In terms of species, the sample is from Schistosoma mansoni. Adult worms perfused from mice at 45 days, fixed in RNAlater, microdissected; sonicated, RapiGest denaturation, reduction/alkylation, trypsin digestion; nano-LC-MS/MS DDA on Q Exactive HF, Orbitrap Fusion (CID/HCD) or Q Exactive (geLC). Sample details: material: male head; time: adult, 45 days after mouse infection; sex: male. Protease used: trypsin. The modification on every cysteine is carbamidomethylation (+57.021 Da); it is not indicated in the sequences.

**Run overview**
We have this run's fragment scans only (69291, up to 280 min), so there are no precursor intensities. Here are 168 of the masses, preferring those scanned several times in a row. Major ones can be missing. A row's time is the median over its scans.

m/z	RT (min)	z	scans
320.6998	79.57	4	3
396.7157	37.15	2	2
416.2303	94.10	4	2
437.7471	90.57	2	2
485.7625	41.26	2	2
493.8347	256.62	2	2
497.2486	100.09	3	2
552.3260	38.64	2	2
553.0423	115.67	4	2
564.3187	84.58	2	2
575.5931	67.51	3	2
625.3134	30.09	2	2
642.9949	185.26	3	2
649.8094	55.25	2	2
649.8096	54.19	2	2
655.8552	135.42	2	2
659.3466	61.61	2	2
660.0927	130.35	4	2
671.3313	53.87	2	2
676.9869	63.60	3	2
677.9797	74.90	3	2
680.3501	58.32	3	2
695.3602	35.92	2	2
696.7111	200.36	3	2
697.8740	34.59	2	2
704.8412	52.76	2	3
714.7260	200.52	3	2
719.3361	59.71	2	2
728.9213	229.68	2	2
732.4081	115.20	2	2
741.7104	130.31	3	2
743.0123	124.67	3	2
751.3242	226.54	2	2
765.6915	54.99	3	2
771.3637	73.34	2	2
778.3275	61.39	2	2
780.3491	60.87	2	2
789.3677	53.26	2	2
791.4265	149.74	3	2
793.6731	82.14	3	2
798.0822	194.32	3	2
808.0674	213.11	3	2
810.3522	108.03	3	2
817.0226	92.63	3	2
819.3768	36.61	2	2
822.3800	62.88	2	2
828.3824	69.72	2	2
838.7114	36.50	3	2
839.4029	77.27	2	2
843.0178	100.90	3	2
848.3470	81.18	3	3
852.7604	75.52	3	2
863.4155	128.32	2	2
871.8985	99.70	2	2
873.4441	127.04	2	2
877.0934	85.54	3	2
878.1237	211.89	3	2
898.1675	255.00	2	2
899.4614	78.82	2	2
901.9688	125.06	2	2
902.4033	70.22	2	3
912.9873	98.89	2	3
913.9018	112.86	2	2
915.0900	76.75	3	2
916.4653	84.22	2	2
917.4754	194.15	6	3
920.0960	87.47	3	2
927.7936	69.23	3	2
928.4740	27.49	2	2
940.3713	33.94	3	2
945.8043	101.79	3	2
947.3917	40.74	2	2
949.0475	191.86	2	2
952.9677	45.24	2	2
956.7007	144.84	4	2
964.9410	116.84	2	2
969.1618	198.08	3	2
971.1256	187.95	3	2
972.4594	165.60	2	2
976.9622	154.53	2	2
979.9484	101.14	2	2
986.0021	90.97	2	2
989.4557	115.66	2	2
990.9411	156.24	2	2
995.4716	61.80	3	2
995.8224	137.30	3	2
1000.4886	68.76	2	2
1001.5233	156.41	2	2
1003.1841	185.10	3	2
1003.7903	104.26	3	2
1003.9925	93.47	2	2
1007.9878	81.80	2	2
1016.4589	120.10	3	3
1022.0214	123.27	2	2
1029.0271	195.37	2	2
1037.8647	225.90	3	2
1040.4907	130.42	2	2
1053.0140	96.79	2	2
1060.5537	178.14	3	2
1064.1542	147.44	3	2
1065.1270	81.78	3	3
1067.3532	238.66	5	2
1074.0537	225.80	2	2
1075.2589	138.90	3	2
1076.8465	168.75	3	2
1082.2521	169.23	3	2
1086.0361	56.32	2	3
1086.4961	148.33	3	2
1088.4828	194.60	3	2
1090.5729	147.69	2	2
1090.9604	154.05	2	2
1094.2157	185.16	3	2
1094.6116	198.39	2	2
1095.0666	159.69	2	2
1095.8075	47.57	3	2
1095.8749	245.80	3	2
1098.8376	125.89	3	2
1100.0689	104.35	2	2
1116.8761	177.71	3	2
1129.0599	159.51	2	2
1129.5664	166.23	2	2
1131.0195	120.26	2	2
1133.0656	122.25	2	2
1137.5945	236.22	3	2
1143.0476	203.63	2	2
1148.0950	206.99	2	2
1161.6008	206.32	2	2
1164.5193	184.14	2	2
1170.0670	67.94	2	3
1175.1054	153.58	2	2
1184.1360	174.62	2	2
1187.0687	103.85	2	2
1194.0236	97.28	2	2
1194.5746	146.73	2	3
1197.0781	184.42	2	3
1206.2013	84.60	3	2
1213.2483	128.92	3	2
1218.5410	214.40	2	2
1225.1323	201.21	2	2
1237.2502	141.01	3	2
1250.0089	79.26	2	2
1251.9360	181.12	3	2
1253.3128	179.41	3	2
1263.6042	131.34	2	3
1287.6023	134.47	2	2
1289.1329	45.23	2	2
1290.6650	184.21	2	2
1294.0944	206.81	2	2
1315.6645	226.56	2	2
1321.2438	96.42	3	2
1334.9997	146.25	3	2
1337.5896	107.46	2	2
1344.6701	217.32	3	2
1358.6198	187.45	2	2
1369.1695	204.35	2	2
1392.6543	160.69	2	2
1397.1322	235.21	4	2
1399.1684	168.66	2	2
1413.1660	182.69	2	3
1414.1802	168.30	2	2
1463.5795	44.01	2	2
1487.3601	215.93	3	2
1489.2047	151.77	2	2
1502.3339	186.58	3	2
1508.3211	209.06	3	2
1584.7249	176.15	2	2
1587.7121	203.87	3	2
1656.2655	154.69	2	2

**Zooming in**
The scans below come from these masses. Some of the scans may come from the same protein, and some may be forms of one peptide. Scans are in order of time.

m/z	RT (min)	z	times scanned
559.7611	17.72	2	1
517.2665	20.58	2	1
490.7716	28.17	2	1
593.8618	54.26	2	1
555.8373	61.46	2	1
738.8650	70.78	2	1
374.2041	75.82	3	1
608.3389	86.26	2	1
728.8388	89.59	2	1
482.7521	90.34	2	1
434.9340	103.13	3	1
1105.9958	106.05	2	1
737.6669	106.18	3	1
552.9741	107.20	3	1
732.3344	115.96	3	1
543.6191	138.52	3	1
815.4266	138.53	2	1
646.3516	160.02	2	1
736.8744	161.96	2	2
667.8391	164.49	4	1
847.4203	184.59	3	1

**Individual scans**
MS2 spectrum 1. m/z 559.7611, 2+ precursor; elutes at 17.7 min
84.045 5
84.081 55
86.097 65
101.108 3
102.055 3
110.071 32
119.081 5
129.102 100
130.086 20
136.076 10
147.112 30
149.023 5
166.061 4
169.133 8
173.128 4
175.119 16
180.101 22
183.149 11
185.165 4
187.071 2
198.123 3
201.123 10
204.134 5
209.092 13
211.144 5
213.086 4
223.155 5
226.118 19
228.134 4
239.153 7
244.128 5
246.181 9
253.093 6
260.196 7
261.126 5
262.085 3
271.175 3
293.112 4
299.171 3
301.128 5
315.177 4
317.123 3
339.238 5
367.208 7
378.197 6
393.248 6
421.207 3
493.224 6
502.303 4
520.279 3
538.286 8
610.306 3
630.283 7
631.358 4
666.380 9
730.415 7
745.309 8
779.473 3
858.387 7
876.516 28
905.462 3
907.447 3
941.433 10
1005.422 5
Proposed sequence: IM(+15.99)LDHDSSGK - secure, 99%
Assignments:
84.045 5 ?
84.081 55 Imm-K-NH3
86.097 65 Imm-L/I
101.108 3 Imm-K
102.055 3 ?
110.071 32 Imm-H
119.081 5 ?
129.102 100 y1-H2O
130.086 20 y1-NH3
136.076 10 ?
147.112 30 y1
149.023 5 ?
166.061 4 ?
169.133 8 ?
173.128 4 ?
175.119 16 ?
180.101 22 ?
183.149 11 ?
185.165 4 ?
187.071 2 ?
198.123 3 ?
201.123 10 ?
204.134 5 y2
209.092 13 ?
211.144 5 ?
213.086 4 ?
223.155 5 ?
226.118 19 ?
228.134 4 ?
239.153 7 ?
244.128 5 ?
246.181 9 ?
253.093 6 ?
260.196 7 ?
261.126 5 b2
262.085 3 ?
271.175 3 ?
293.112 4 ?
299.171 3 ?
301.128 5 ?
315.177 4 ?
317.123 3 ?
339.238 5 ?
367.208 7 ?
378.197 6 y4
393.248 6 ?
421.207 3 ?
493.224 6 y5
502.303 4 ?
520.279 3 ?
538.286 8 ?
610.306 3 ?
630.283 7 y6
631.358 4 ?
666.380 9 ?
730.415 7 ?
745.309 8 y7
779.473 3 ?
858.387 7 y8
876.516 28 ?
905.462 3 ?
907.447 3 ?
941.433 10 y9-CH4SO
1005.422 5 y9

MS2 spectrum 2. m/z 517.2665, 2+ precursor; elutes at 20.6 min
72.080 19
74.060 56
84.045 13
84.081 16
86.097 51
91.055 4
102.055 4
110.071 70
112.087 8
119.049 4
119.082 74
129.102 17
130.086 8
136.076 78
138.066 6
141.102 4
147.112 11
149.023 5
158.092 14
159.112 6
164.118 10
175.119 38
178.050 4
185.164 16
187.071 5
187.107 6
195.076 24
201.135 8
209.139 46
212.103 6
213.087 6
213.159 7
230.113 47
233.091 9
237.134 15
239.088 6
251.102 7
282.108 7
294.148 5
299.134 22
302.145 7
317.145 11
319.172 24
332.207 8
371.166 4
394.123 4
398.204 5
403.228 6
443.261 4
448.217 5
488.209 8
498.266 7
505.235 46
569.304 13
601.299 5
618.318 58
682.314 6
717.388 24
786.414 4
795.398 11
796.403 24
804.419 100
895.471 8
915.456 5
Proposed sequence: TQSVLGEGSR - secure, 99%
Assignments:
72.080 19 Imm-V
74.060 56 a1
84.045 13 Imm-E-H2O
84.081 16 ?
86.097 51 Imm-L/I
91.055 4 ?
102.055 4 Imm-E
110.071 70 ?
112.087 8 Imm-R-NH3
119.049 4 ?
119.082 74 ?
129.102 17 ?
130.086 8 ?
136.076 78 ?
138.066 6 ?
141.102 4 ?
147.112 11 ?
149.023 5 ?
158.092 14 y1-NH3
159.112 6 int(SV-CO)
164.118 10 ?
175.119 38 y1
178.050 4 ?
185.164 16 int(VL-CO)
187.071 5 int(GE)
187.107 6 int(SV)
195.076 24 ?
201.135 8 ?
209.139 46 ?
212.103 6 b2-H2O
213.087 6 b2-NH3
213.159 7 int(VL)
230.113 47 b2
233.091 9 ?
237.134 15 ?
239.088 6 ?
251.102 7 ?
282.108 7 ?
294.148 5 ?
299.134 22 b3-H2O
302.145 7 y3-NH3
317.145 11 b3
319.172 24 y3
332.207 8 ?
371.166 4 ?
394.123 4 ?
398.204 5 b4-H2O
403.228 6 ?
443.261 4 ?
448.217 5 y4
488.209 8 y5-NH3
498.266 7 ?
505.235 46 y5
569.304 13 ?
601.299 5 y6-NH3
618.318 58 y6
682.314 6 ?
717.388 24 y7
786.414 4 y8-H2O
795.398 11 ?
796.403 24 ?
804.419 100 y8
895.471 8 ?
915.456 5 y9-NH3

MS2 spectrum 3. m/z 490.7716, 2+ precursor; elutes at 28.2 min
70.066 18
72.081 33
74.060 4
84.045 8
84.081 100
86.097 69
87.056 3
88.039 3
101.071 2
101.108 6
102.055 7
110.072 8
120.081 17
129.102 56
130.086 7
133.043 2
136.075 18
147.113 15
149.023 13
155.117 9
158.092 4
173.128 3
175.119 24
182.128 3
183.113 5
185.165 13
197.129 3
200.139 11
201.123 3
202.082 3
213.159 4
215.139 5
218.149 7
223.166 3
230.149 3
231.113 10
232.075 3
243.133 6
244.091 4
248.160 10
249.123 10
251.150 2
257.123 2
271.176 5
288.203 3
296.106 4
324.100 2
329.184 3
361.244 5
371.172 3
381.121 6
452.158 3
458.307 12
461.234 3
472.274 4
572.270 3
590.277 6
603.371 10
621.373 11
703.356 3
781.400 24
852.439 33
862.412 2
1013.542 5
Proposed sequence: KACYGILR - secure, 99%
Assignments:
70.066 18 ?
72.081 33 ?
74.060 4 ?
84.045 8 ?
84.081 100 Imm-K-NH3
86.097 69 Imm-L/I
87.056 3 ?
88.039 3 ?
101.071 2 ?
101.108 6 a1
102.055 7 ?
110.072 8 ?
120.081 17 ?
129.102 56 ?
130.086 7 ?
133.043 2 Imm-C(cam)
136.075 18 Imm-Y
147.113 15 ?
149.023 13 ?
155.117 9 ?
158.092 4 y1-NH3
173.128 3 ?
175.119 24 y1
182.128 3 b2-H2O
183.113 5 b2-NH3
185.165 13 ?
197.129 3 ?
200.139 11 b2
201.123 3 ?
202.082 3 ?
213.159 4 ?
215.139 5 ?
218.149 7 ?
223.166 3 ?
230.149 3 ?
231.113 10 ?
232.075 3 ?
243.133 6 ?
244.091 4 ?
248.160 10 ?
249.123 10 ?
251.150 2 ?
257.123 2 ?
271.176 5 y2-NH3
288.203 3 y2
296.106 4 ?
324.100 2 ?
329.184 3 ?
361.244 5 ?
371.172 3 ?
381.121 6 int(CYG)
452.158 3 int(ACYG)
458.307 12 y4
461.234 3 ?
472.274 4 ?
572.270 3 ?
590.277 6 ?
603.371 10 ?
621.373 11 y5
703.356 3 ?
781.400 24 y6
852.439 33 y7
862.412 2 ?
1013.542 5 ?

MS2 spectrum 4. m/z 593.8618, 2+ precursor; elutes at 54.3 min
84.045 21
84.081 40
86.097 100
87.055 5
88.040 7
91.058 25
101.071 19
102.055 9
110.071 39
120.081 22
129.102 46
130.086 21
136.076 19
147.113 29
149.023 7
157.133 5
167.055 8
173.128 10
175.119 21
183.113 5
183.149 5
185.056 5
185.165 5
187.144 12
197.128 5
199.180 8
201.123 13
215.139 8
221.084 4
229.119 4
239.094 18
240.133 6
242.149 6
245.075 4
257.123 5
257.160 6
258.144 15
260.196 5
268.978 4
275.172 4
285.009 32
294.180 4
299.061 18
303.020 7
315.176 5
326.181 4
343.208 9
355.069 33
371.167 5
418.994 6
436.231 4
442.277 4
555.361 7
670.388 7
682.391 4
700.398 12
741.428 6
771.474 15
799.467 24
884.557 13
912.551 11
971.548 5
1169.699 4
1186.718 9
Proposed sequence: IRELTSVLQK - probable, 90%
Assignments:
84.045 21 Imm-E-H2O
84.081 40 Imm-K-NH3
86.097 100 Imm-L/I
87.055 5 ?
88.040 7 ?
91.058 25 ?
101.071 19 Imm-Q
102.055 9 Imm-E
110.071 39 ?
120.081 22 ?
129.102 46 y1-H2O
130.086 21 y1-NH3
136.076 19 ?
147.113 29 y1
149.023 7 ?
157.133 5 ?
167.055 8 ?
173.128 10 ?
175.119 21 ?
183.113 5 ?
183.149 5 ?
185.056 5 ?
185.165 5 ?
187.144 12 ?
197.128 5 ?
199.180 8 ?
201.123 13 ?
215.139 8 ?
221.084 4 ?
229.119 4 ?
239.094 18 ?
240.133 6 ?
242.149 6 ?
245.075 4 ?
257.123 5 ?
257.160 6 y2-H2O
258.144 15 y2-NH3
260.196 5 ?
268.978 4 ?
275.172 4 y2
285.009 32 ?
294.180 4 ?
299.061 18 ?
303.020 7 ?
315.176 5 ?
326.181 4 ?
343.208 9 ?
355.069 33 ?
371.167 5 ?
418.994 6 ?
436.231 4 ?
442.277 4 ?
555.361 7 ?
670.388 7 ?
682.391 4 b6-H2O
700.398 12 b6
741.428 6 ?
771.474 15 a7
799.467 24 b7
884.557 13 a8
912.551 11 b8
971.548 5 ?
1169.699 4 ?
1186.718 9 prec
Another precursor seems to contribute: DSDEADLVPAR (2+, m/z 594.28): y1 175.119, y3 343.208, y4 442.277, y5 555.361, y6 670.388, y7 741.428

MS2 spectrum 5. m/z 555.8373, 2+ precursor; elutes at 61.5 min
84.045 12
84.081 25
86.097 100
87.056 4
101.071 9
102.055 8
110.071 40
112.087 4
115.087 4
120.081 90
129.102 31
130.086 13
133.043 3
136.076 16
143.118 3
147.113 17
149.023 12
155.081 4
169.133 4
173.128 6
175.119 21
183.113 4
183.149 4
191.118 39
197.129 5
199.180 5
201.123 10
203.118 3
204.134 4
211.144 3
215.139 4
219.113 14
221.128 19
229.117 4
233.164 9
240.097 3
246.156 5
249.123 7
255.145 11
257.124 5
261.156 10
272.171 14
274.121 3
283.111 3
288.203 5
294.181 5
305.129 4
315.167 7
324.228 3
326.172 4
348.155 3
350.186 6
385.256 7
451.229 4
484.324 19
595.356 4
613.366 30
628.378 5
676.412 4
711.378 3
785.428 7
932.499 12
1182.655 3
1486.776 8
Proposed sequence: HKDPLLLFK - uncertain, 45%; alternatively another sequence or form - uncertain, 55%
Assignments:
84.045 12 ?
84.081 25 Imm-K-NH3
86.097 100 Imm-L/I
87.056 4 ?
101.071 9 ?
102.055 8 ?
110.071 40 Imm-H
112.087 4 ?
115.087 4 ?
120.081 90 Imm-F
129.102 31 y1-H2O
130.086 13 y1-NH3
133.043 3 ?
136.076 16 ?
143.118 3 ?
147.113 17 y1
149.023 12 ?
155.081 4 ?
169.133 4 ?
173.128 6 ?
175.119 21 ?
183.113 4 ?
183.149 4 ?
191.118 39 ?
197.129 5 ?
199.180 5 ?
201.123 10 ?
203.118 3 ?
204.134 4 ?
211.144 3 ?
215.139 4 ?
219.113 14 ?
221.128 19 ?
229.117 4 ?
233.164 9 ?
240.097 3 ?
246.156 5 ?
249.123 7 ?
255.145 11 ?
257.124 5 ?
261.156 10 ?
272.171 14 ?
274.121 3 ?
283.111 3 ?
288.203 5 ?
294.181 5 y2
305.129 4 ?
315.167 7 ?
324.228 3 int(PLL)
326.172 4 int(DPL)
348.155 3 ?
350.186 6 ?
385.256 7 ?
451.229 4 ?
484.324 19 ?
595.356 4 ?
613.366 30 ?
628.378 5 ?
676.412 4 ?
711.378 3 ?
785.428 7 ?
932.499 12 ?
1182.655 3 ?
1486.776 8 ?

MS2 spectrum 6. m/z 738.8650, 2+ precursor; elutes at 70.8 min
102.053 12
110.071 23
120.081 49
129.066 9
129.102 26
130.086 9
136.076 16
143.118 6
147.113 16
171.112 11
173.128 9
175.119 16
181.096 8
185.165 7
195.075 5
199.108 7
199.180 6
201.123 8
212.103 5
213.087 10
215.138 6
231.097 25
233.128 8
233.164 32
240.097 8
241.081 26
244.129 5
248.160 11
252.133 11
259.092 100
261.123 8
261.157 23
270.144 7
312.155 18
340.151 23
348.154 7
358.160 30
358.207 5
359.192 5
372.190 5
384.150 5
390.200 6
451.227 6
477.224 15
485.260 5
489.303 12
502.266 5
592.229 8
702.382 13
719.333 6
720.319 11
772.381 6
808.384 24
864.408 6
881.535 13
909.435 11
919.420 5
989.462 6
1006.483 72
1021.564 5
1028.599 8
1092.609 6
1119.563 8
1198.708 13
Proposed sequence: EEVLPTAPYSENK - secure, 99%
Assignments:
102.053 12 a1
110.071 23 ?
120.081 49 ?
129.066 9 ?
129.102 26 y1-H2O
130.086 9 y1-NH3
136.076 16 Imm-Y
143.118 6 ?
147.113 16 y1
171.112 11 int(PT-CO)
173.128 9 ?
175.119 16 ?
181.096 8 int(PT-H2O)
185.165 7 ?
195.075 5 ?
199.108 7 int(PT)
199.180 6 ?
201.123 8 ?
212.103 5 ?
213.087 10 ?
215.138 6 ?
231.097 25 a2
233.128 8 int(PY-CO)
233.164 32 ?
240.097 8 ?
241.081 26 b2-H2O
244.129 5 y2-NH3
248.160 11 ?
252.133 11 int(PTA-H2O)
259.092 100 b2
261.123 8 int(PY)
261.157 23 y2
270.144 7 int(PTA)
312.155 18 ?
340.151 23 b3-H2O
348.154 7 int(PYS)
358.160 30 b3
358.207 5 ?
359.192 5 ?
372.190 5 y3-H2O
384.150 5 ?
390.200 6 y3
451.227 6 ?
477.224 15 y4
485.260 5 ?
489.303 12 ?
502.266 5 ?
592.229 8 ?
702.382 13 ?
719.333 6 y6-H2O
720.319 11 y6-NH3
772.381 6 ?
808.384 24 y7
864.408 6 ?
881.535 13 ?
909.435 11 y8
919.420 5 ?
989.462 6 y9-NH3
1006.483 72 y9
1021.564 5 ?
1028.599 8 ?
1092.609 6 ?
1119.563 8 y10
1198.708 13 ?

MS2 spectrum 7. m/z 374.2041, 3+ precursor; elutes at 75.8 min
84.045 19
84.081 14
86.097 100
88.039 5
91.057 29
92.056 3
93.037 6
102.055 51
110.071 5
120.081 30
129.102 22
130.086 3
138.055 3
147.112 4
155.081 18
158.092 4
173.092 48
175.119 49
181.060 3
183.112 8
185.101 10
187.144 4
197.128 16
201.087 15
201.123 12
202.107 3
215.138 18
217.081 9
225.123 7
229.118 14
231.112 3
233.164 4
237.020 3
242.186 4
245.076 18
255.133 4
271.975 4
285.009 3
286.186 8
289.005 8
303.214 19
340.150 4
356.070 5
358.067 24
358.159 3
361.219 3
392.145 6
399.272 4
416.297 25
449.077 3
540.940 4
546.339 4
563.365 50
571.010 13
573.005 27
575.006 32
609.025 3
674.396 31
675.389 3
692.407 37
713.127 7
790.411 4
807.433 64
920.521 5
Proposed sequence: AELDEFLKR - secure, 99%
Assignments:
84.045 19 Imm-E-H2O
84.081 14 Imm-K-NH3
86.097 100 Imm-L/I
88.039 5 Imm-D
91.057 29 ?
92.056 3 ?
93.037 6 ?
102.055 51 Imm-E
110.071 5 ?
120.081 30 Imm-F
129.102 22 ?
130.086 3 ?
138.055 3 ?
147.112 4 ?
155.081 18 ?
158.092 4 y1-NH3
173.092 48 a2
175.119 49 y1
181.060 3 ?
183.112 8 ?
185.101 10 ?
187.144 4 ?
197.128 16 ?
201.087 15 b2
201.123 12 int(LD-CO)
202.107 3 ?
215.138 18 ?
217.081 9 int(DE-CO)
225.123 7 ?
229.118 14 int(LD)
231.112 3 ?
233.164 4 ?
237.020 3 ?
242.186 4 int(LK)
245.076 18 int(DE)
255.133 4 ?
271.975 4 ?
285.009 3 ?
286.186 8 y2-NH3
289.005 8 ?
303.214 19 y2
340.150 4 int(ELD-H2O)
356.070 5 ?
358.067 24 ?
358.159 3 int(ELD)
361.219 3 ?
392.145 6 int(DEF)
399.272 4 y3-NH3
416.297 25 y3
449.077 3 ?
540.940 4 ?
546.339 4 y4-NH3
563.365 50 y4
571.010 13 ?
573.005 27 ?
575.006 32 ?
609.025 3 ?
674.396 31 y5-H2O
675.389 3 ?
692.407 37 y5
713.127 7 ?
790.411 4 y6-NH3
807.433 64 y6
920.521 5 y7

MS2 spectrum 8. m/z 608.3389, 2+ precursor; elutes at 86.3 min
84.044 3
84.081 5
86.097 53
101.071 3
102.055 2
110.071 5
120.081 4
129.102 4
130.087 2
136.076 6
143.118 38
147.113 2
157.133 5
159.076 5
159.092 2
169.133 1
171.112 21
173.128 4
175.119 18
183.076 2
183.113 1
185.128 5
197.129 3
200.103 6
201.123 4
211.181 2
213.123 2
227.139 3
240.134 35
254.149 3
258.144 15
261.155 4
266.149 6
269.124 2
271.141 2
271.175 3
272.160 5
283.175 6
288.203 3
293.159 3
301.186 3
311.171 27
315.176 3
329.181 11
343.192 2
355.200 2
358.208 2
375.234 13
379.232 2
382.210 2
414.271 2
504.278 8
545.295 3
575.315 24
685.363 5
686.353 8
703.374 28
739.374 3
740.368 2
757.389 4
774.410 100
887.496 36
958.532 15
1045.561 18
Proposed sequence: GLSAIAQAESLR - secure, 99%
Assignments:
84.044 3 Imm-E-H2O
84.081 5 ?
86.097 53 Imm-L/I
101.071 3 Imm-Q
102.055 2 Imm-E
110.071 5 ?
120.081 4 ?
129.102 4 ?
130.087 2 ?
136.076 6 ?
143.118 38 a2
147.113 2 ?
157.133 5 int(AI-CO)
159.076 5 int(SA)
159.092 2 ?
169.133 1 ?
171.112 21 b2
173.128 4 int(LS-CO)
175.119 18 y1
183.076 2 ?
183.113 1 int(LS-H2O)
185.128 5 int(AI)
197.129 3 ?
200.103 6 int(AQ)
201.123 4 int(LS)
211.181 2 ?
213.123 2 ?
227.139 3 ?
240.134 35 b3-H2O
254.149 3 int(LSA-H2O)
258.144 15 b3
261.155 4 ?
266.149 6 ?
269.124 2 ?
271.141 2 int(AQA)
271.175 3 y2-NH3
272.160 5 int(LSA)
283.175 6 ?
288.203 3 y2
293.159 3 ?
301.186 3 a4
311.171 27 b4-H2O
315.176 3 ?
329.181 11 b4
343.192 2 ?
355.200 2 ?
358.208 2 y3-NH3
375.234 13 y3
379.232 2 ?
382.210 2 ?
414.271 2 ?
504.278 8 y4
545.295 3 ?
575.315 24 y5
685.363 5 y6-H2O
686.353 8 y6-NH3
703.374 28 y6
739.374 3 ?
740.368 2 ?
757.389 4 y7-NH3
774.410 100 y7
887.496 36 y8
958.532 15 y9
1045.561 18 y10

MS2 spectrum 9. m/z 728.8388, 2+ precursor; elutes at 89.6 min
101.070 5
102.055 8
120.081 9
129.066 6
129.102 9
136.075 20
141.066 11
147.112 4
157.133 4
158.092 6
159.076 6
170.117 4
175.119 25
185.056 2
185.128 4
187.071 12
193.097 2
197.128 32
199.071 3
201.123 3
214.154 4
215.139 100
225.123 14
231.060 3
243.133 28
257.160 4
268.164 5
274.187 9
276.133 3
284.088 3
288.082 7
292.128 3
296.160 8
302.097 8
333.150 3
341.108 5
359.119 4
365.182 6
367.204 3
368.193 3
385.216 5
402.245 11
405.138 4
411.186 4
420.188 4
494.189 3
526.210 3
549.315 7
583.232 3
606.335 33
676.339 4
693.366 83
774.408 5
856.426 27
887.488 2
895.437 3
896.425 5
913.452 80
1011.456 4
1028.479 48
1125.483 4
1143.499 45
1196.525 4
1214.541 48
Proposed sequence: ELADDGYSGFQVR - secure, 99%
Assignments:
101.070 5 Imm-Q
102.055 8 a1
120.081 9 Imm-F
129.066 6 ?
129.102 9 ?
136.075 20 Imm-Y
141.066 11 ?
147.112 4 ?
157.133 4 int(LA-CO)
158.092 6 y1-NH3
159.076 6 int(AD-CO)
170.117 4 ?
175.119 25 y1
185.056 2 ?
185.128 4 int(LA)
187.071 12 int(AD)
193.097 2 ?
197.128 32 ?
199.071 3 ?
201.123 3 ?
214.154 4 ?
215.139 100 a2
225.123 14 b2-H2O
231.060 3 int(DD)
243.133 28 b2
257.160 4 y2-NH3
268.164 5 ?
274.187 9 y2
276.133 3 int(FQ)
284.088 3 ?
288.082 7 int(DDG)
292.128 3 int(SGF)
296.160 8 b3-H2O
302.097 8 int(ADD)
333.150 3 ?
341.108 5 ?
359.119 4 int(ADDG)
365.182 6 ?
367.204 3 ?
368.193 3 ?
385.216 5 y3-NH3
402.245 11 y3
405.138 4 ?
411.186 4 b4-H2O
420.188 4 int(SGFQ)
494.189 3 ?
526.210 3 b5-H2O
549.315 7 y4
583.232 3 b6-H2O
606.335 33 y5
676.339 4 y6-NH3
693.366 83 y6
774.408 5 ?
856.426 27 y7
887.488 2 ?
895.437 3 y8-H2O
896.425 5 y8-NH3
913.452 80 y8
1011.456 4 y9-NH3
1028.479 48 y9
1125.483 4 ?
1143.499 45 y10
1196.525 4 y11-H2O
1214.541 48 y11

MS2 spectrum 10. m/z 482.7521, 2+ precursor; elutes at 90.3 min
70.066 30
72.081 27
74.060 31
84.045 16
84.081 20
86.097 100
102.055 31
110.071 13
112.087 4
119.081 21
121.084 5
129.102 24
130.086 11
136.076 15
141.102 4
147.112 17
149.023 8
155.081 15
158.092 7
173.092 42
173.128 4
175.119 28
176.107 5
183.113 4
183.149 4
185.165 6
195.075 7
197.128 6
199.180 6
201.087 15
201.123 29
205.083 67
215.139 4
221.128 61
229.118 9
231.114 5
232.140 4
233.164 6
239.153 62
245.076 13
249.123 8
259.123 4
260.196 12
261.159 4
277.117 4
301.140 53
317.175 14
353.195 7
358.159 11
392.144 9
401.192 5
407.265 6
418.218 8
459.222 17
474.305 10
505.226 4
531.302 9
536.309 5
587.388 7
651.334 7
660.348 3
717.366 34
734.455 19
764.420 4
Compared with scan 7, the neutral mass is about 156.10 Da lighter. The peaks in common include scan 7's b2. Moved by the same mass: that scan's y2 to 147.112 (y1 here), y3 to 260.196 (y2 here), y4 to 407.265 (y3 here), y5 to 536.309 (y4 here), y6 to 651.334 (y5 here).
Proposed sequence: AELDEFLK - secure, 99%
Assignments:
70.066 30 ?
72.081 27 ?
74.060 31 ?
84.045 16 Imm-E-H2O
84.081 20 Imm-K-NH3
86.097 100 Imm-L/I
102.055 31 Imm-E
110.071 13 ?
112.087 4 ?
119.081 21 ?
121.084 5 ?
129.102 24 y1-H2O
130.086 11 y1-NH3
136.076 15 ?
141.102 4 ?
147.112 17 y1
149.023 8 ?
155.081 15 ?
158.092 7 ?
173.092 42 a2
173.128 4 ?
175.119 28 ?
176.107 5 ?
183.113 4 ?
183.149 4 ?
185.165 6 ?
195.075 7 ?
197.128 6 ?
199.180 6 ?
201.087 15 b2
201.123 29 ?
205.083 67 ?
215.139 4 ?
221.128 61 ?
229.118 9 ?
231.114 5 ?
232.140 4 ?
233.164 6 ?
239.153 62 ?
245.076 13 ?
249.123 8 ?
259.123 4 ?
260.196 12 y2
261.159 4 ?
277.117 4 ?
301.140 53 ?
317.175 14 ?
353.195 7 ?
358.159 11 int(ELD)
392.144 9 int(DEF)
401.192 5 ?
407.265 6 y3
418.218 8 ?
459.222 17 ?
474.305 10 ?
505.226 4 int(LDEF)
531.302 9 ?
536.309 5 y4
587.388 7 ?
651.334 7 y5
660.348 3 ?
717.366 34 ?
734.455 19 ?
764.420 4 y6
Another precursor seems to contribute: TFGEIWGR (2+, m/z 483.25): y1 175.119, y2 232.140, b2 249.123, y3 418.218, y4 531.302, y5 660.348, y6 717.366

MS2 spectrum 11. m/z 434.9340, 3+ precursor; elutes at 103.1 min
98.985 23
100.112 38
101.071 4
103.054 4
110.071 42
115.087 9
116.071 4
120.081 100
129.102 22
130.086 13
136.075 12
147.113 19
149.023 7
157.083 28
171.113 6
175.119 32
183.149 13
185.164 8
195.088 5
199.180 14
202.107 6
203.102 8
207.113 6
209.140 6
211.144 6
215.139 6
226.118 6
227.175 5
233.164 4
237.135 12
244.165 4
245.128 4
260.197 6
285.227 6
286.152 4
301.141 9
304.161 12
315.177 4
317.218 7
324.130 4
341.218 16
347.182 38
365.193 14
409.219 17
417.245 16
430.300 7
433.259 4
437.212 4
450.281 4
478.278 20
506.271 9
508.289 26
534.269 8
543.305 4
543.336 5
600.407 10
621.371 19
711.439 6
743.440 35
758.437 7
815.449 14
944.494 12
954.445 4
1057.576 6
Proposed sequence: HVQLPQGILGIK - secure, 99%
Assignments:
98.985 23 ?
100.112 38 ?
101.071 4 Imm-Q
103.054 4 ?
110.071 42 Imm-H
115.087 9 ?
116.071 4 ?
120.081 100 ?
129.102 22 y1-H2O
130.086 13 y1-NH3
136.075 12 ?
147.113 19 y1
149.023 7 ?
157.083 28 ?
171.113 6 ?
175.119 32 ?
183.149 13 ?
185.164 8 ?
195.088 5 ?
199.180 14 ?
202.107 6 ?
203.102 8 ?
207.113 6 ?
209.140 6 a2
211.144 6 ?
215.139 6 ?
226.118 6 ?
227.175 5 ?
233.164 4 ?
237.135 12 b2
244.165 4 ?
245.128 4 ?
260.197 6 y2
285.227 6 ?
286.152 4 ?
301.141 9 ?
304.161 12 ?
315.177 4 ?
317.218 7 y3
324.130 4 ?
341.218 16 int(VQL)
347.182 38 b3-H2O
365.193 14 b3
409.219 17 ?
417.245 16 ?
430.300 7 y4
433.259 4 ?
437.212 4 ?
450.281 4 a4
478.278 20 b4
506.271 9 ?
508.289 26 ?
534.269 8 ?
543.305 4 ?
543.336 5 ?
600.407 10 y6
621.371 19 ?
711.439 6 y7-NH3
743.440 35 ?
758.437 7 ?
815.449 14 ?
944.494 12 ?
954.445 4 ?
1057.576 6 ?

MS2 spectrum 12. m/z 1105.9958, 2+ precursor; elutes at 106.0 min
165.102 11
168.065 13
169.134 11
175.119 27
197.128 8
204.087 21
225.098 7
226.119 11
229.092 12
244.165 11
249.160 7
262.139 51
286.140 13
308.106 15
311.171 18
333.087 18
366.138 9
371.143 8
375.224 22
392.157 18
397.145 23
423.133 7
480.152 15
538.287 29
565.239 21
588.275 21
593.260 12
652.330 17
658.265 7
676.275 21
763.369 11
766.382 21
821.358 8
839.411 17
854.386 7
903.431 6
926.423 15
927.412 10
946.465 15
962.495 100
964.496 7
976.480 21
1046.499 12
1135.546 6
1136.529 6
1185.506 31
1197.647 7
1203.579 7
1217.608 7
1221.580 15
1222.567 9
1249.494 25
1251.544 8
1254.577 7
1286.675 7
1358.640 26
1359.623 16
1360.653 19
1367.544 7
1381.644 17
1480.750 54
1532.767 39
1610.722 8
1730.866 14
Proposed sequence: FCDGLM(+15.99)IHSGDPVNNYIDK - secure, 99%
Assignments:
165.102 11 ?
168.065 13 ?
169.134 11 ?
175.119 27 ?
197.128 8 ?
204.087 21 ?
225.098 7 ?
226.119 11 ?
229.092 12 ?
244.165 11 ?
249.160 7 ?
262.139 51 y2
286.140 13 int(DGL)
308.106 15 b2
311.171 18 int(PVN)
333.087 18 int(CDG)
366.138 9 ?
371.143 8 ?
375.224 22 y3
392.157 18 int(NNY)
397.145 23 int(HSGD)
423.133 7 b3
480.152 15 b4
538.287 29 y4
565.239 21 ?
588.275 21 int(PVNNY)
593.260 12 ?
652.330 17 y5
658.265 7 ?
676.275 21 b6-CH4SO
763.369 11 ?
766.382 21 y6
821.358 8 ?
839.411 17 ?
854.386 7 ?
903.431 6 ?
926.423 15 b8-CH4SO
927.412 10 ?
946.465 15 ?
962.495 100 y8
964.496 7 ?
976.480 21 ?
1046.499 12 ?
1135.546 6 ?
1136.529 6 ?
1185.506 31 b11-CH4SO
1197.647 7 ?
1203.579 7 ?
1217.608 7 ?
1221.580 15 y11
1222.567 9 ?
1249.494 25 b11
1251.544 8 ?
1254.577 7 ?
1286.675 7 ?
1358.640 26 y12
1359.623 16 ?
1360.653 19 ?
1367.544 7 ?
1381.644 17 ?
1480.750 54 ?
1532.767 39 ?
1610.722 8 ?
1730.866 14 ?

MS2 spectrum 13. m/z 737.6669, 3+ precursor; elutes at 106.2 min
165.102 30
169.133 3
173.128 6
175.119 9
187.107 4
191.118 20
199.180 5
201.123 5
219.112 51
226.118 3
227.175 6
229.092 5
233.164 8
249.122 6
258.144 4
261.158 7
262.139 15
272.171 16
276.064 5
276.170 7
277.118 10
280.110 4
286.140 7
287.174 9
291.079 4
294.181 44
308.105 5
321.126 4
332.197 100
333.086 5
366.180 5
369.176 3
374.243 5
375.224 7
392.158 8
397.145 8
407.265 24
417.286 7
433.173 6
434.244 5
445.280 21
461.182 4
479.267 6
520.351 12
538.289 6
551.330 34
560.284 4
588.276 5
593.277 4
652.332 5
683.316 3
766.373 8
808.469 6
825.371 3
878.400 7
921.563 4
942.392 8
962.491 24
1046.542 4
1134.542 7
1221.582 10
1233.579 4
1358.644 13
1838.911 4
The same neutral mass as scan 12, in a different charge state and at about the same time. The peaks in common include scan 12's y2, y3, y4, y5, y6, y8, y11 and y12.
Proposed sequence: FCDGLM(+15.99)IHSGDPVNNYIDK - secure, 99%
Assignments:
165.102 30 ?
169.133 3 ?
173.128 6 ?
175.119 9 ?
187.107 4 ?
191.118 20 ?
199.180 5 ?
201.123 5 ?
219.112 51 ?
226.118 3 ?
227.175 6 ?
229.092 5 ?
233.164 8 ?
249.122 6 ?
258.144 4 ?
261.158 7 ?
262.139 15 y2
272.171 16 ?
276.064 5 ?
276.170 7 ?
277.118 10 ?
280.110 4 a2
286.140 7 ?
287.174 9 ?
291.079 4 ?
294.181 44 ?
308.105 5 b2
321.126 4 ?
332.197 100 ?
333.086 5 ?
366.180 5 ?
369.176 3 ?
374.243 5 ?
375.224 7 y3
392.158 8 ?
397.145 8 ?
407.265 24 ?
417.286 7 ?
433.173 6 ?
434.244 5 ?
445.280 21 ?
461.182 4 ?
479.267 6 ?
520.351 12 ?
538.289 6 y4
551.330 34 ?
560.284 4 ?
588.276 5 ?
593.277 4 ?
652.332 5 y5
683.316 3 ?
766.373 8 y6
808.469 6 ?
825.371 3 ?
878.400 7 ?
921.563 4 ?
942.392 8 ?
962.491 24 y8
1046.542 4 ?
1134.542 7 y10
1221.582 10 y11
1233.579 4 ?
1358.644 13 y12
1838.911 4 ?

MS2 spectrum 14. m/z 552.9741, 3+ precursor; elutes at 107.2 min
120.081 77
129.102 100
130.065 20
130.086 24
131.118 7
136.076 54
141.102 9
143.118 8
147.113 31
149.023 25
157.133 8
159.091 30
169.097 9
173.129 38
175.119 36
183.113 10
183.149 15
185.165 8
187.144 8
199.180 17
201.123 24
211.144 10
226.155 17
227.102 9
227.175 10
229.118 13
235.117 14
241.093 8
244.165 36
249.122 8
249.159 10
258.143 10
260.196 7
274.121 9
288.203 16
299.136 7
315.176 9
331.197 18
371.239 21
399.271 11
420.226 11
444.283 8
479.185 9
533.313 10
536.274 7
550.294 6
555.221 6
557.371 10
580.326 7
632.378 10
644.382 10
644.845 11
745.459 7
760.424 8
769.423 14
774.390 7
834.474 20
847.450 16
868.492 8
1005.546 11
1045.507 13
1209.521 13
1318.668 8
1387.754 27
Proposed sequence: LPKPSNWGGYILSPK - secure, 99%
Assignments:
120.081 77 ?
129.102 100 y1-H2O
130.065 20 ?
130.086 24 y1-NH3
131.118 7 ?
136.076 54 Imm-Y
141.102 9 ?
143.118 8 ?
147.113 31 y1
149.023 25 ?
157.133 8 ?
159.091 30 Imm-W
169.097 9 ?
173.129 38 ?
175.119 36 ?
183.113 10 ?
183.149 15 a2
185.165 8 ?
187.144 8 ?
199.180 17 ?
201.123 24 ?
211.144 10 b2
226.155 17 y2-H2O
227.102 9 ?
227.175 10 ?
229.118 13 ?
235.117 14 ?
241.093 8 ?
244.165 36 y2
249.122 8 ?
249.159 10 ?
258.143 10 ?
260.196 7 ?
274.121 9 ?
288.203 16 ?
299.136 7 int(PSN)
315.176 9 ?
331.197 18 y3
371.239 21 ?
399.271 11 ?
420.226 11 ?
444.283 8 y4
479.185 9 ?
533.313 10 ?
536.274 7 ?
550.294 6 ?
555.221 6 ?
557.371 10 y5
580.326 7 ?
632.378 10 ?
644.382 10 ?
644.845 11 ?
745.459 7 ?
760.424 8 y7-NH3
769.423 14 ?
774.390 7 ?
834.474 20 y8
847.450 16 ?
868.492 8 ?
1005.546 11 ?
1045.507 13 ?
1209.521 13 ?
1318.668 8 y12
1387.754 27 ?

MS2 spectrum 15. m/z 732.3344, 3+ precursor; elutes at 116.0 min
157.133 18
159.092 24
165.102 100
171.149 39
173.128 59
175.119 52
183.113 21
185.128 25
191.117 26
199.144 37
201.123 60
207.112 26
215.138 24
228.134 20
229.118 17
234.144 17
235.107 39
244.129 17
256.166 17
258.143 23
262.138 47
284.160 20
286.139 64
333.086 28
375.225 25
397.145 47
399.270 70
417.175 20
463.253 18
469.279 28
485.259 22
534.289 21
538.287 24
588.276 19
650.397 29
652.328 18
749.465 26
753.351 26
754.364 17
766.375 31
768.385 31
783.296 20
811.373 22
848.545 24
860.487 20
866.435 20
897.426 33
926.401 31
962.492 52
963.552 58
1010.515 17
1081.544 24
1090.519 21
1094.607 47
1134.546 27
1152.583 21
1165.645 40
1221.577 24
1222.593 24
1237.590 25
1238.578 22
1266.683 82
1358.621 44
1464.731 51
Against scan 12, this peptide measures about 16.00 Da lighter. Recurring here: scan 12's y2, y3, y4, y5, y6, y8, y11 and y12.
Proposed sequence: FCDGLMIHSGDPVNNYIDK - secure, 99%
Assignments:
157.133 18 ?
159.092 24 ?
165.102 100 ?
171.149 39 ?
173.128 59 ?
175.119 52 ?
183.113 21 ?
185.128 25 ?
191.117 26 ?
199.144 37 ?
201.123 60 ?
207.112 26 ?
215.138 24 ?
228.134 20 ?
229.118 17 ?
234.144 17 ?
235.107 39 ?
244.129 17 y2-H2O
256.166 17 ?
258.143 23 ?
262.138 47 y2
284.160 20 ?
286.139 64 ?
333.086 28 ?
375.225 25 y3
397.145 47 ?
399.270 70 ?
417.175 20 ?
463.253 18 ?
469.279 28 ?
485.259 22 ?
534.289 21 ?
538.287 24 y4
588.276 19 ?
650.397 29 ?
652.328 18 y5
749.465 26 ?
753.351 26 ?
754.364 17 ?
766.375 31 y6
768.385 31 ?
783.296 20 ?
811.373 22 ?
848.545 24 ?
860.487 20 ?
866.435 20 ?
897.426 33 ?
926.401 31 ?
962.492 52 y8
963.552 58 ?
1010.515 17 ?
1081.544 24 ?
1090.519 21 ?
1094.607 47 ?
1134.546 27 y10
1152.583 21 ?
1165.645 40 ?
1221.577 24 y11
1222.593 24 ?
1237.590 25 ?
1238.578 22 ?
1266.683 82 ?
1358.621 44 y12
1464.731 51 ?
Another precursor seems to contribute: VVLAALEYAASTQK (2+, m/z 732.41): b2 199.144, y4 463.253, y5 534.289, y7 768.385, y8 897.426, y9 1010.515, y11 1152.583

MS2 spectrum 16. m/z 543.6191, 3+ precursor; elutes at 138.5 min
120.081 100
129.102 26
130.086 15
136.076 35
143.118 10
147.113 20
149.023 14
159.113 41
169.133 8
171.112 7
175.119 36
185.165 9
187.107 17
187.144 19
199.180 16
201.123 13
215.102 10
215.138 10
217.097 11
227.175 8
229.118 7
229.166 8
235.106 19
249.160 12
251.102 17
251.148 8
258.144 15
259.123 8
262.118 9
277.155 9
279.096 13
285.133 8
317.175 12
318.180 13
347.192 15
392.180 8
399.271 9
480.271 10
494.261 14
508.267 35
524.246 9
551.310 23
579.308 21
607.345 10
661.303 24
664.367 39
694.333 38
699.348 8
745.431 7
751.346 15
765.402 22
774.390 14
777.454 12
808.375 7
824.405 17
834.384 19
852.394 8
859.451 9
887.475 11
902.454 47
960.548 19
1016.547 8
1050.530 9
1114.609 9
Proposed sequence: RFGFADGTLGLFAEK - secure, 99%
Assignments:
120.081 100 Imm-F
129.102 26 y1-H2O
130.086 15 y1-NH3
136.076 35 ?
143.118 10 ?
147.113 20 y1
149.023 14 ?
159.113 41 ?
169.133 8 ?
171.112 7 ?
175.119 36 ?
185.165 9 ?
187.107 17 ?
187.144 19 ?
199.180 16 ?
201.123 13 ?
215.102 10 ?
215.138 10 ?
217.097 11 ?
227.175 8 ?
229.118 7 ?
229.166 8 ?
235.106 19 ?
249.160 12 ?
251.102 17 ?
251.148 8 ?
258.144 15 y2-H2O
259.123 8 ?
262.118 9 ?
277.155 9 ?
279.096 13 ?
285.133 8 ?
317.175 12 ?
318.180 13 int(GLF)
347.192 15 y3
392.180 8 ?
399.271 9 ?
480.271 10 a4
494.261 14 y4
508.267 35 b4
524.246 9 ?
551.310 23 a5
579.308 21 b5
607.345 10 y5
661.303 24 ?
664.367 39 y6
694.333 38 b6
699.348 8 ?
745.431 7 ?
751.346 15 b7
765.402 22 ?
774.390 14 ?
777.454 12 y7
808.375 7 ?
824.405 17 a8
834.384 19 b8-H2O
852.394 8 b8
859.451 9 ?
887.475 11 ?
902.454 47 ?
960.548 19 ?
1016.547 8 ?
1050.530 9 ?
1114.609 9 ?

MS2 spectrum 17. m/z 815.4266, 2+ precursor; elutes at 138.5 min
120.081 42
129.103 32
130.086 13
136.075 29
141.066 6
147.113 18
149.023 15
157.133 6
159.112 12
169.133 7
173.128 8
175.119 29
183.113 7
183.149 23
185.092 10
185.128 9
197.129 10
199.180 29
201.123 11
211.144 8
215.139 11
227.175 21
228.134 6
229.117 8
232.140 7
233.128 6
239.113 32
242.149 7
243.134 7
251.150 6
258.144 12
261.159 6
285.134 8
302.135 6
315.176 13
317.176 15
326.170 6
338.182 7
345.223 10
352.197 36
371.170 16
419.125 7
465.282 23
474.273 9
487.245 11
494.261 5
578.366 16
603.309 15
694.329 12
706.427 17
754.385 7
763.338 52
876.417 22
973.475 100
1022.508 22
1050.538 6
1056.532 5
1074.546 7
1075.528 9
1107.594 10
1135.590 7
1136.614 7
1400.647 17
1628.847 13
Proposed sequence: RFGFADGTLGLFAEK via the M+1 peak - probable, 90%
Assignments:
120.081 42 Imm-F
129.103 32 y1-H2O
130.086 13 y1-NH3
136.075 29 ?
141.066 6 ?
147.113 18 y1
149.023 15 ?
157.133 6 ?
159.112 12 ?
169.133 7 ?
173.128 8 ?
175.119 29 ?
183.113 7 ?
183.149 23 ?
185.092 10 ?
185.128 9 ?
197.129 10 ?
199.180 29 ?
201.123 11 ?
211.144 8 ?
215.139 11 ?
227.175 21 ?
228.134 6 ?
229.117 8 ?
232.140 7 ?
233.128 6 ?
239.113 32 ?
242.149 7 ?
243.134 7 ?
251.150 6 ?
258.144 12 y2-H2O
261.159 6 ?
285.134 8 ?
302.135 6 ?
315.176 13 ?
317.176 15 ?
326.170 6 ?
338.182 7 ?
345.223 10 ?
352.197 36 ?
371.170 16 ?
419.125 7 ?
465.282 23 ?
474.273 9 ?
487.245 11 ?
494.261 5 y4
578.366 16 ?
603.309 15 ?
694.329 12 b6
706.427 17 ?
754.385 7 ?
763.338 52 ?
876.417 22 ?
973.475 100 ?
1022.508 22 b10
1050.538 6 y10
1056.532 5 ?
1074.546 7 ?
1075.528 9 ?
1107.594 10 a11
1135.590 7 b11
1136.614 7 ?
1400.647 17 ?
1628.847 13 prec

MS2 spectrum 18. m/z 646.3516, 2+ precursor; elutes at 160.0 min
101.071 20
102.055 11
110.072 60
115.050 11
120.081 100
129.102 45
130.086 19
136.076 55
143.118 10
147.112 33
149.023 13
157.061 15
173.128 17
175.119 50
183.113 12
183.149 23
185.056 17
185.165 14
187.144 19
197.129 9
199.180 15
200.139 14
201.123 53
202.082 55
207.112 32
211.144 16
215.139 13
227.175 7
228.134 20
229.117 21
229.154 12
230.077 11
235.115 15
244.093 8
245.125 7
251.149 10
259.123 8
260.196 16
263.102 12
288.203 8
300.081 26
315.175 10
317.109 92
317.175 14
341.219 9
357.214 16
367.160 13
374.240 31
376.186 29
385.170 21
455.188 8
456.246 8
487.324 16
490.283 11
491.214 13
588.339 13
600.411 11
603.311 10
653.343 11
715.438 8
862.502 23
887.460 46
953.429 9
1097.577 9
Proposed sequence: SNDIFDIINLK - probable, 90%
Assignments:
101.071 20 ?
102.055 11 ?
110.072 60 ?
115.050 11 ?
120.081 100 Imm-F
129.102 45 y1-H2O
130.086 19 y1-NH3
136.076 55 ?
143.118 10 ?
147.112 33 y1
149.023 13 ?
157.061 15 ?
173.128 17 ?
175.119 50 ?
183.113 12 ?
183.149 23 ?
185.056 17 b2-NH3
185.165 14 ?
187.144 19 ?
197.129 9 ?
199.180 15 ?
200.139 14 ?
201.123 53 ?
202.082 55 b2
207.112 32 ?
211.144 16 ?
215.139 13 ?
227.175 7 ?
228.134 20 ?
229.117 21 ?
229.154 12 ?
230.077 11 ?
235.115 15 ?
244.093 8 ?
245.125 7 ?
251.149 10 ?
259.123 8 ?
260.196 16 y2
263.102 12 ?
288.203 8 ?
300.081 26 b3-NH3
315.175 10 ?
317.109 92 b3
317.175 14 ?
341.219 9 int(IIN)
357.214 16 y3-NH3
367.160 13 ?
374.240 31 y3
376.186 29 int(DIF)
385.170 21 ?
455.188 8 ?
456.246 8 int(DIIN)
487.324 16 y4
490.283 11 ?
491.214 13 int(DIFD)
588.339 13 ?
600.411 11 y5
603.311 10 ?
653.343 11 ?
715.438 8 y6
862.502 23 y7
887.460 46 ?
953.429 9 ?
1097.577 9 ?

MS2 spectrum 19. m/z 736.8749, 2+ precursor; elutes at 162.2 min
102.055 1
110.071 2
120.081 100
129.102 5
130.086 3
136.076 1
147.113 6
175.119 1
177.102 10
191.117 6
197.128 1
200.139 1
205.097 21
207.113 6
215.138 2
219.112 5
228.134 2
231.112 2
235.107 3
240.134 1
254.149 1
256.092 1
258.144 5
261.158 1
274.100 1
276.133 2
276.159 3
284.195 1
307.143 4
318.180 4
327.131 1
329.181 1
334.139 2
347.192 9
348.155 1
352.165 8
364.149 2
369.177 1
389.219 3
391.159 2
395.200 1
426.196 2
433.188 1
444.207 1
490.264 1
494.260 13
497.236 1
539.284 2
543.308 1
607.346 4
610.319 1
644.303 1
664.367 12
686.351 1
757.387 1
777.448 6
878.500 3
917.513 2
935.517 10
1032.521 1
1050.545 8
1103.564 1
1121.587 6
Against scan 16, the neutral mass is about 156.10 Da lighter. Shared peaks include that scan's y1, y3, y4, y5, y6 and y7. Moved by the same mass: scan 16's b4 to 352.165 (b3 here).
Proposed sequence: FGFADGTLGLFAEK - secure, 99%
Assignments:
102.055 1 Imm-E
110.071 2 ?
120.081 100 Imm-F
129.102 5 y1-H2O
130.086 3 y1-NH3
136.076 1 ?
147.113 6 y1
175.119 1 ?
177.102 10 a2
191.117 6 int(FA-CO)
197.128 1 int(TL-H2O)
200.139 1 ?
205.097 21 b2
207.113 6 ?
215.138 2 int(TL)
219.112 5 int(FA)
228.134 2 ?
231.112 2 ?
235.107 3 ?
240.134 1 ?
254.149 1 ?
256.092 1 ?
258.144 5 y2-H2O
261.158 1 int(LF)
274.100 1 ?
276.133 2 int(GFA)
276.159 3 y2
284.195 1 int(LGL)
307.143 4 ?
318.180 4 int(GLF)
327.131 1 ?
329.181 1 y3-H2O
334.139 2 int(FAD)
347.192 9 y3
348.155 1 int(FAE)
352.165 8 b3
364.149 2 ?
369.177 1 ?
389.219 3 int(GLFA)
391.159 2 int(GFAD)
395.200 1 ?
426.196 2 ?
433.188 1 ?
444.207 1 ?
490.264 1 ?
494.260 13 y4
497.236 1 ?
539.284 2 ?
543.308 1 ?
607.346 4 y5
610.319 1 ?
644.303 1 ?
664.367 12 y6
686.351 1 ?
757.387 1 ?
777.448 6 y7
878.500 3 y8
917.513 2 y9-H2O
935.517 10 y9
1032.521 1 ?
1050.545 8 y10
1103.564 1 y11-H2O
1121.587 6 y11

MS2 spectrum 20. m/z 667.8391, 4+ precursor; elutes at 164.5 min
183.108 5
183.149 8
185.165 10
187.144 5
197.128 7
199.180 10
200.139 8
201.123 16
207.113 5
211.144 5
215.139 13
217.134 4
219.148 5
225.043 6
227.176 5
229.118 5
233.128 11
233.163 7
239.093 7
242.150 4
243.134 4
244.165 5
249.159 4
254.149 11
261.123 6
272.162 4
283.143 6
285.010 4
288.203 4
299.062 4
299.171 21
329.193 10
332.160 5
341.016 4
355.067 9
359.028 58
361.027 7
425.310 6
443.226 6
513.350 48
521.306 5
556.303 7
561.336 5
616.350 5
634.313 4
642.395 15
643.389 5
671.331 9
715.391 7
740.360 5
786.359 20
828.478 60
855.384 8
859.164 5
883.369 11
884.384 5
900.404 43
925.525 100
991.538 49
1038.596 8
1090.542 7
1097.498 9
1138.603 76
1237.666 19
Proposed sequence: KGQELDDNPYASLVFYWEPLKR - secure, 99%
Assignments:
183.108 5 ?
183.149 8 int(PL-CO)
185.165 10 ?
187.144 5 ?
197.128 7 ?
199.180 10 ?
200.139 8 y3-NH3++
201.123 16 int(SL)
207.113 5 ?
211.144 5 int(PL)
215.139 13 int(EL-CO)
217.134 4 ?
219.148 5 ?
225.043 6 ?
227.176 5 ?
229.118 5 int(LD)
233.128 11 int(PY-CO)
233.163 7 ?
239.093 7 ?
242.150 4 ?
243.134 4 int(EL)
244.165 5 ?
249.159 4 ?
254.149 11 int(ASL-H2O)
261.123 6 int(PY)
272.162 4 int(ASL)
283.143 6 ?
285.010 4 ?
288.203 4 ?
299.062 4 ?
299.171 21 ?
329.193 10 ?
332.160 5 int(PYA)
341.016 4 ?
355.067 9 ?
359.028 58 ?
361.027 7 ?
425.310 6 ?
443.226 6 b4
513.350 48 y4
521.306 5 ?
556.303 7 b5
561.336 5 ?
616.350 5 ?
634.313 4 ?
642.395 15 y5
643.389 5 ?
671.331 9 b6
715.391 7 ?
740.360 5 ?
786.359 20 b7
828.478 60 y6
855.384 8 ?
859.164 5 ?
883.369 11 b8-NH3
884.384 5 ?
900.404 43 b8
925.525 100 ?
991.538 49 y7
1038.596 8 ?
1090.542 7 ?
1097.498 9 ?
1138.603 76 y8
1237.666 19 y9

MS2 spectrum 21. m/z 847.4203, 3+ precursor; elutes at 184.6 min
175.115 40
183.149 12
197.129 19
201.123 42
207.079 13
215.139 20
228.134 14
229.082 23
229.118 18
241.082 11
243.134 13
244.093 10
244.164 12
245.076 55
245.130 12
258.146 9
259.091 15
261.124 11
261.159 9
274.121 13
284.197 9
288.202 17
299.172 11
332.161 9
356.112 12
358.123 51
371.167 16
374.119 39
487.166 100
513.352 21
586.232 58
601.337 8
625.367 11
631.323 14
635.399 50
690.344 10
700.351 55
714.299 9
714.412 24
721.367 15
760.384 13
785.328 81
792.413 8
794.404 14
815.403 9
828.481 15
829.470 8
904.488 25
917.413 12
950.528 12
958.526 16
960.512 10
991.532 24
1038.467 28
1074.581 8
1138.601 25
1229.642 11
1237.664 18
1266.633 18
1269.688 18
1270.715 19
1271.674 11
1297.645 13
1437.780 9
Relative to scan 20, the neutral mass is about 128.09 Da lighter. Recurring here: that scan's y4, y6, y7, y8 and y9.
Proposed sequence: GQELDDNPYASLVFYWEPLKR - probable, 90%
Assignments:
175.115 40 ?
183.149 12 ?
197.129 19 ?
201.123 42 ?
207.079 13 ?
215.139 20 ?
228.134 14 ?
229.082 23 ?
229.118 18 ?
241.082 11 ?
243.134 13 ?
244.093 10 ?
244.164 12 ?
245.076 55 ?
245.130 12 ?
258.146 9 ?
259.091 15 ?
261.124 11 ?
261.159 9 ?
274.121 13 ?
284.197 9 ?
288.202 17 ?
299.172 11 ?
332.161 9 ?
356.112 12 ?
358.123 51 ?
371.167 16 ?
374.119 39 ?
487.166 100 ?
513.352 21 y4
586.232 58 ?
601.337 8 ?
625.367 11 y5-NH3
631.323 14 ?
635.399 50 ?
690.344 10 ?
700.351 55 ?
714.299 9 ?
714.412 24 ?
721.367 15 ?
760.384 13 ?
785.328 81 ?
792.413 8 ?
794.404 14 ?
815.403 9 ?
828.481 15 y6
829.470 8 ?
904.488 25 ?
917.413 12 ?
950.528 12 ?
958.526 16 ?
960.512 10 ?
991.532 24 y7
1038.467 28 ?
1074.581 8 ?
1138.601 25 y8
1229.642 11 ?
1237.664 18 y9
1266.633 18 ?
1269.688 18 ?
1270.715 19 ?
1271.674 11 ?
1297.645 13 ?
1437.780 9 y11

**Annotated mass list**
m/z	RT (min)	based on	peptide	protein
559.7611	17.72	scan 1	IM(+15.99)LDHDSSGK	40S ribosomal protein S3 (C4Q4Q6)
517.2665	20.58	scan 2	TQSVLGEGSR	40S ribosomal protein S3 (C4Q4Q6)
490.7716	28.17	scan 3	KACYGILR	40S ribosomal protein S3 (C4Q4Q6)
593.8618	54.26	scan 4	IRELTSVLQK	40S ribosomal protein S3 (C4Q4Q6)
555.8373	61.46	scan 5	HKDPLLLFK (only a guess)	PNPO, if the peptide is right
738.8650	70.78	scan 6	EEVLPTAPYSENK	40S ribosomal protein S3 (C4Q4Q6)
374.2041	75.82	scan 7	AELDEFLKR	40S ribosomal protein S3 (C4Q4Q6)
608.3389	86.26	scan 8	GLSAIAQAESLR	40S ribosomal protein S3 (C4Q4Q6)
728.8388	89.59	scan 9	ELADDGYSGFQVR	40S ribosomal protein S3 (C4Q4Q6)
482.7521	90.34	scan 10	AELDEFLK	40S ribosomal protein S3 (C4Q4Q6)
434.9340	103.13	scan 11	HVQLPQGILGIK	40S ribosomal protein S3 (C4Q4Q6)
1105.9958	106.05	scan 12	FCDGLM(+15.99)IHSGDPVNNYIDK	40S ribosomal protein S3 (C4Q4Q6)
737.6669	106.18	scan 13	FCDGLM(+15.99)IHSGDPVNNYIDK	40S ribosomal protein S3 (C4Q4Q6)
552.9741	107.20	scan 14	LPKPSNWGGYILSPK	PNPO
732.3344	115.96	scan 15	FCDGLMIHSGDPVNNYIDK	40S ribosomal protein S3 (C4Q4Q6)
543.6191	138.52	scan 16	RFGFADGTLGLFAEK	40S ribosomal protein S3 (C4Q4Q6)
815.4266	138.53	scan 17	RFGFADGTLGLFAEK via the M+1 peak	40S ribosomal protein S3 (C4Q4Q6)
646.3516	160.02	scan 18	SNDIFDIINLK	PNPO
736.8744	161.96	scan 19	FGFADGTLGLFAEK	40S ribosomal protein S3 (C4Q4Q6)
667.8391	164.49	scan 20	KGQELDDNPYASLVFYWEPLKR	PNPO
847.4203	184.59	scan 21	GQELDDNPYASLVFYWEPLKR	PNPO

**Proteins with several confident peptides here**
- Scans 1, 2, 3, 4, 6, 7, 8, 9, 10, 11, 12, 13, 15, 16, 17 and 19: 13 peptides of 40S ribosomal protein S3 (C4Q4Q6). These scans cover residues 21-42, 57-66, 68-92, 97-108, 119-126, 154-172, 176-187, 190-199 and 217-229 of its 230 residues.
- Scans 14, 18, 20 and 21: 4 peptides of pyridoxal 5'-phosphate synthase (PNPO, G4M1K6). These scans cover residues 28-38, 101-122 and 185-199 of its 246 residues. Scan 5 may belong here too.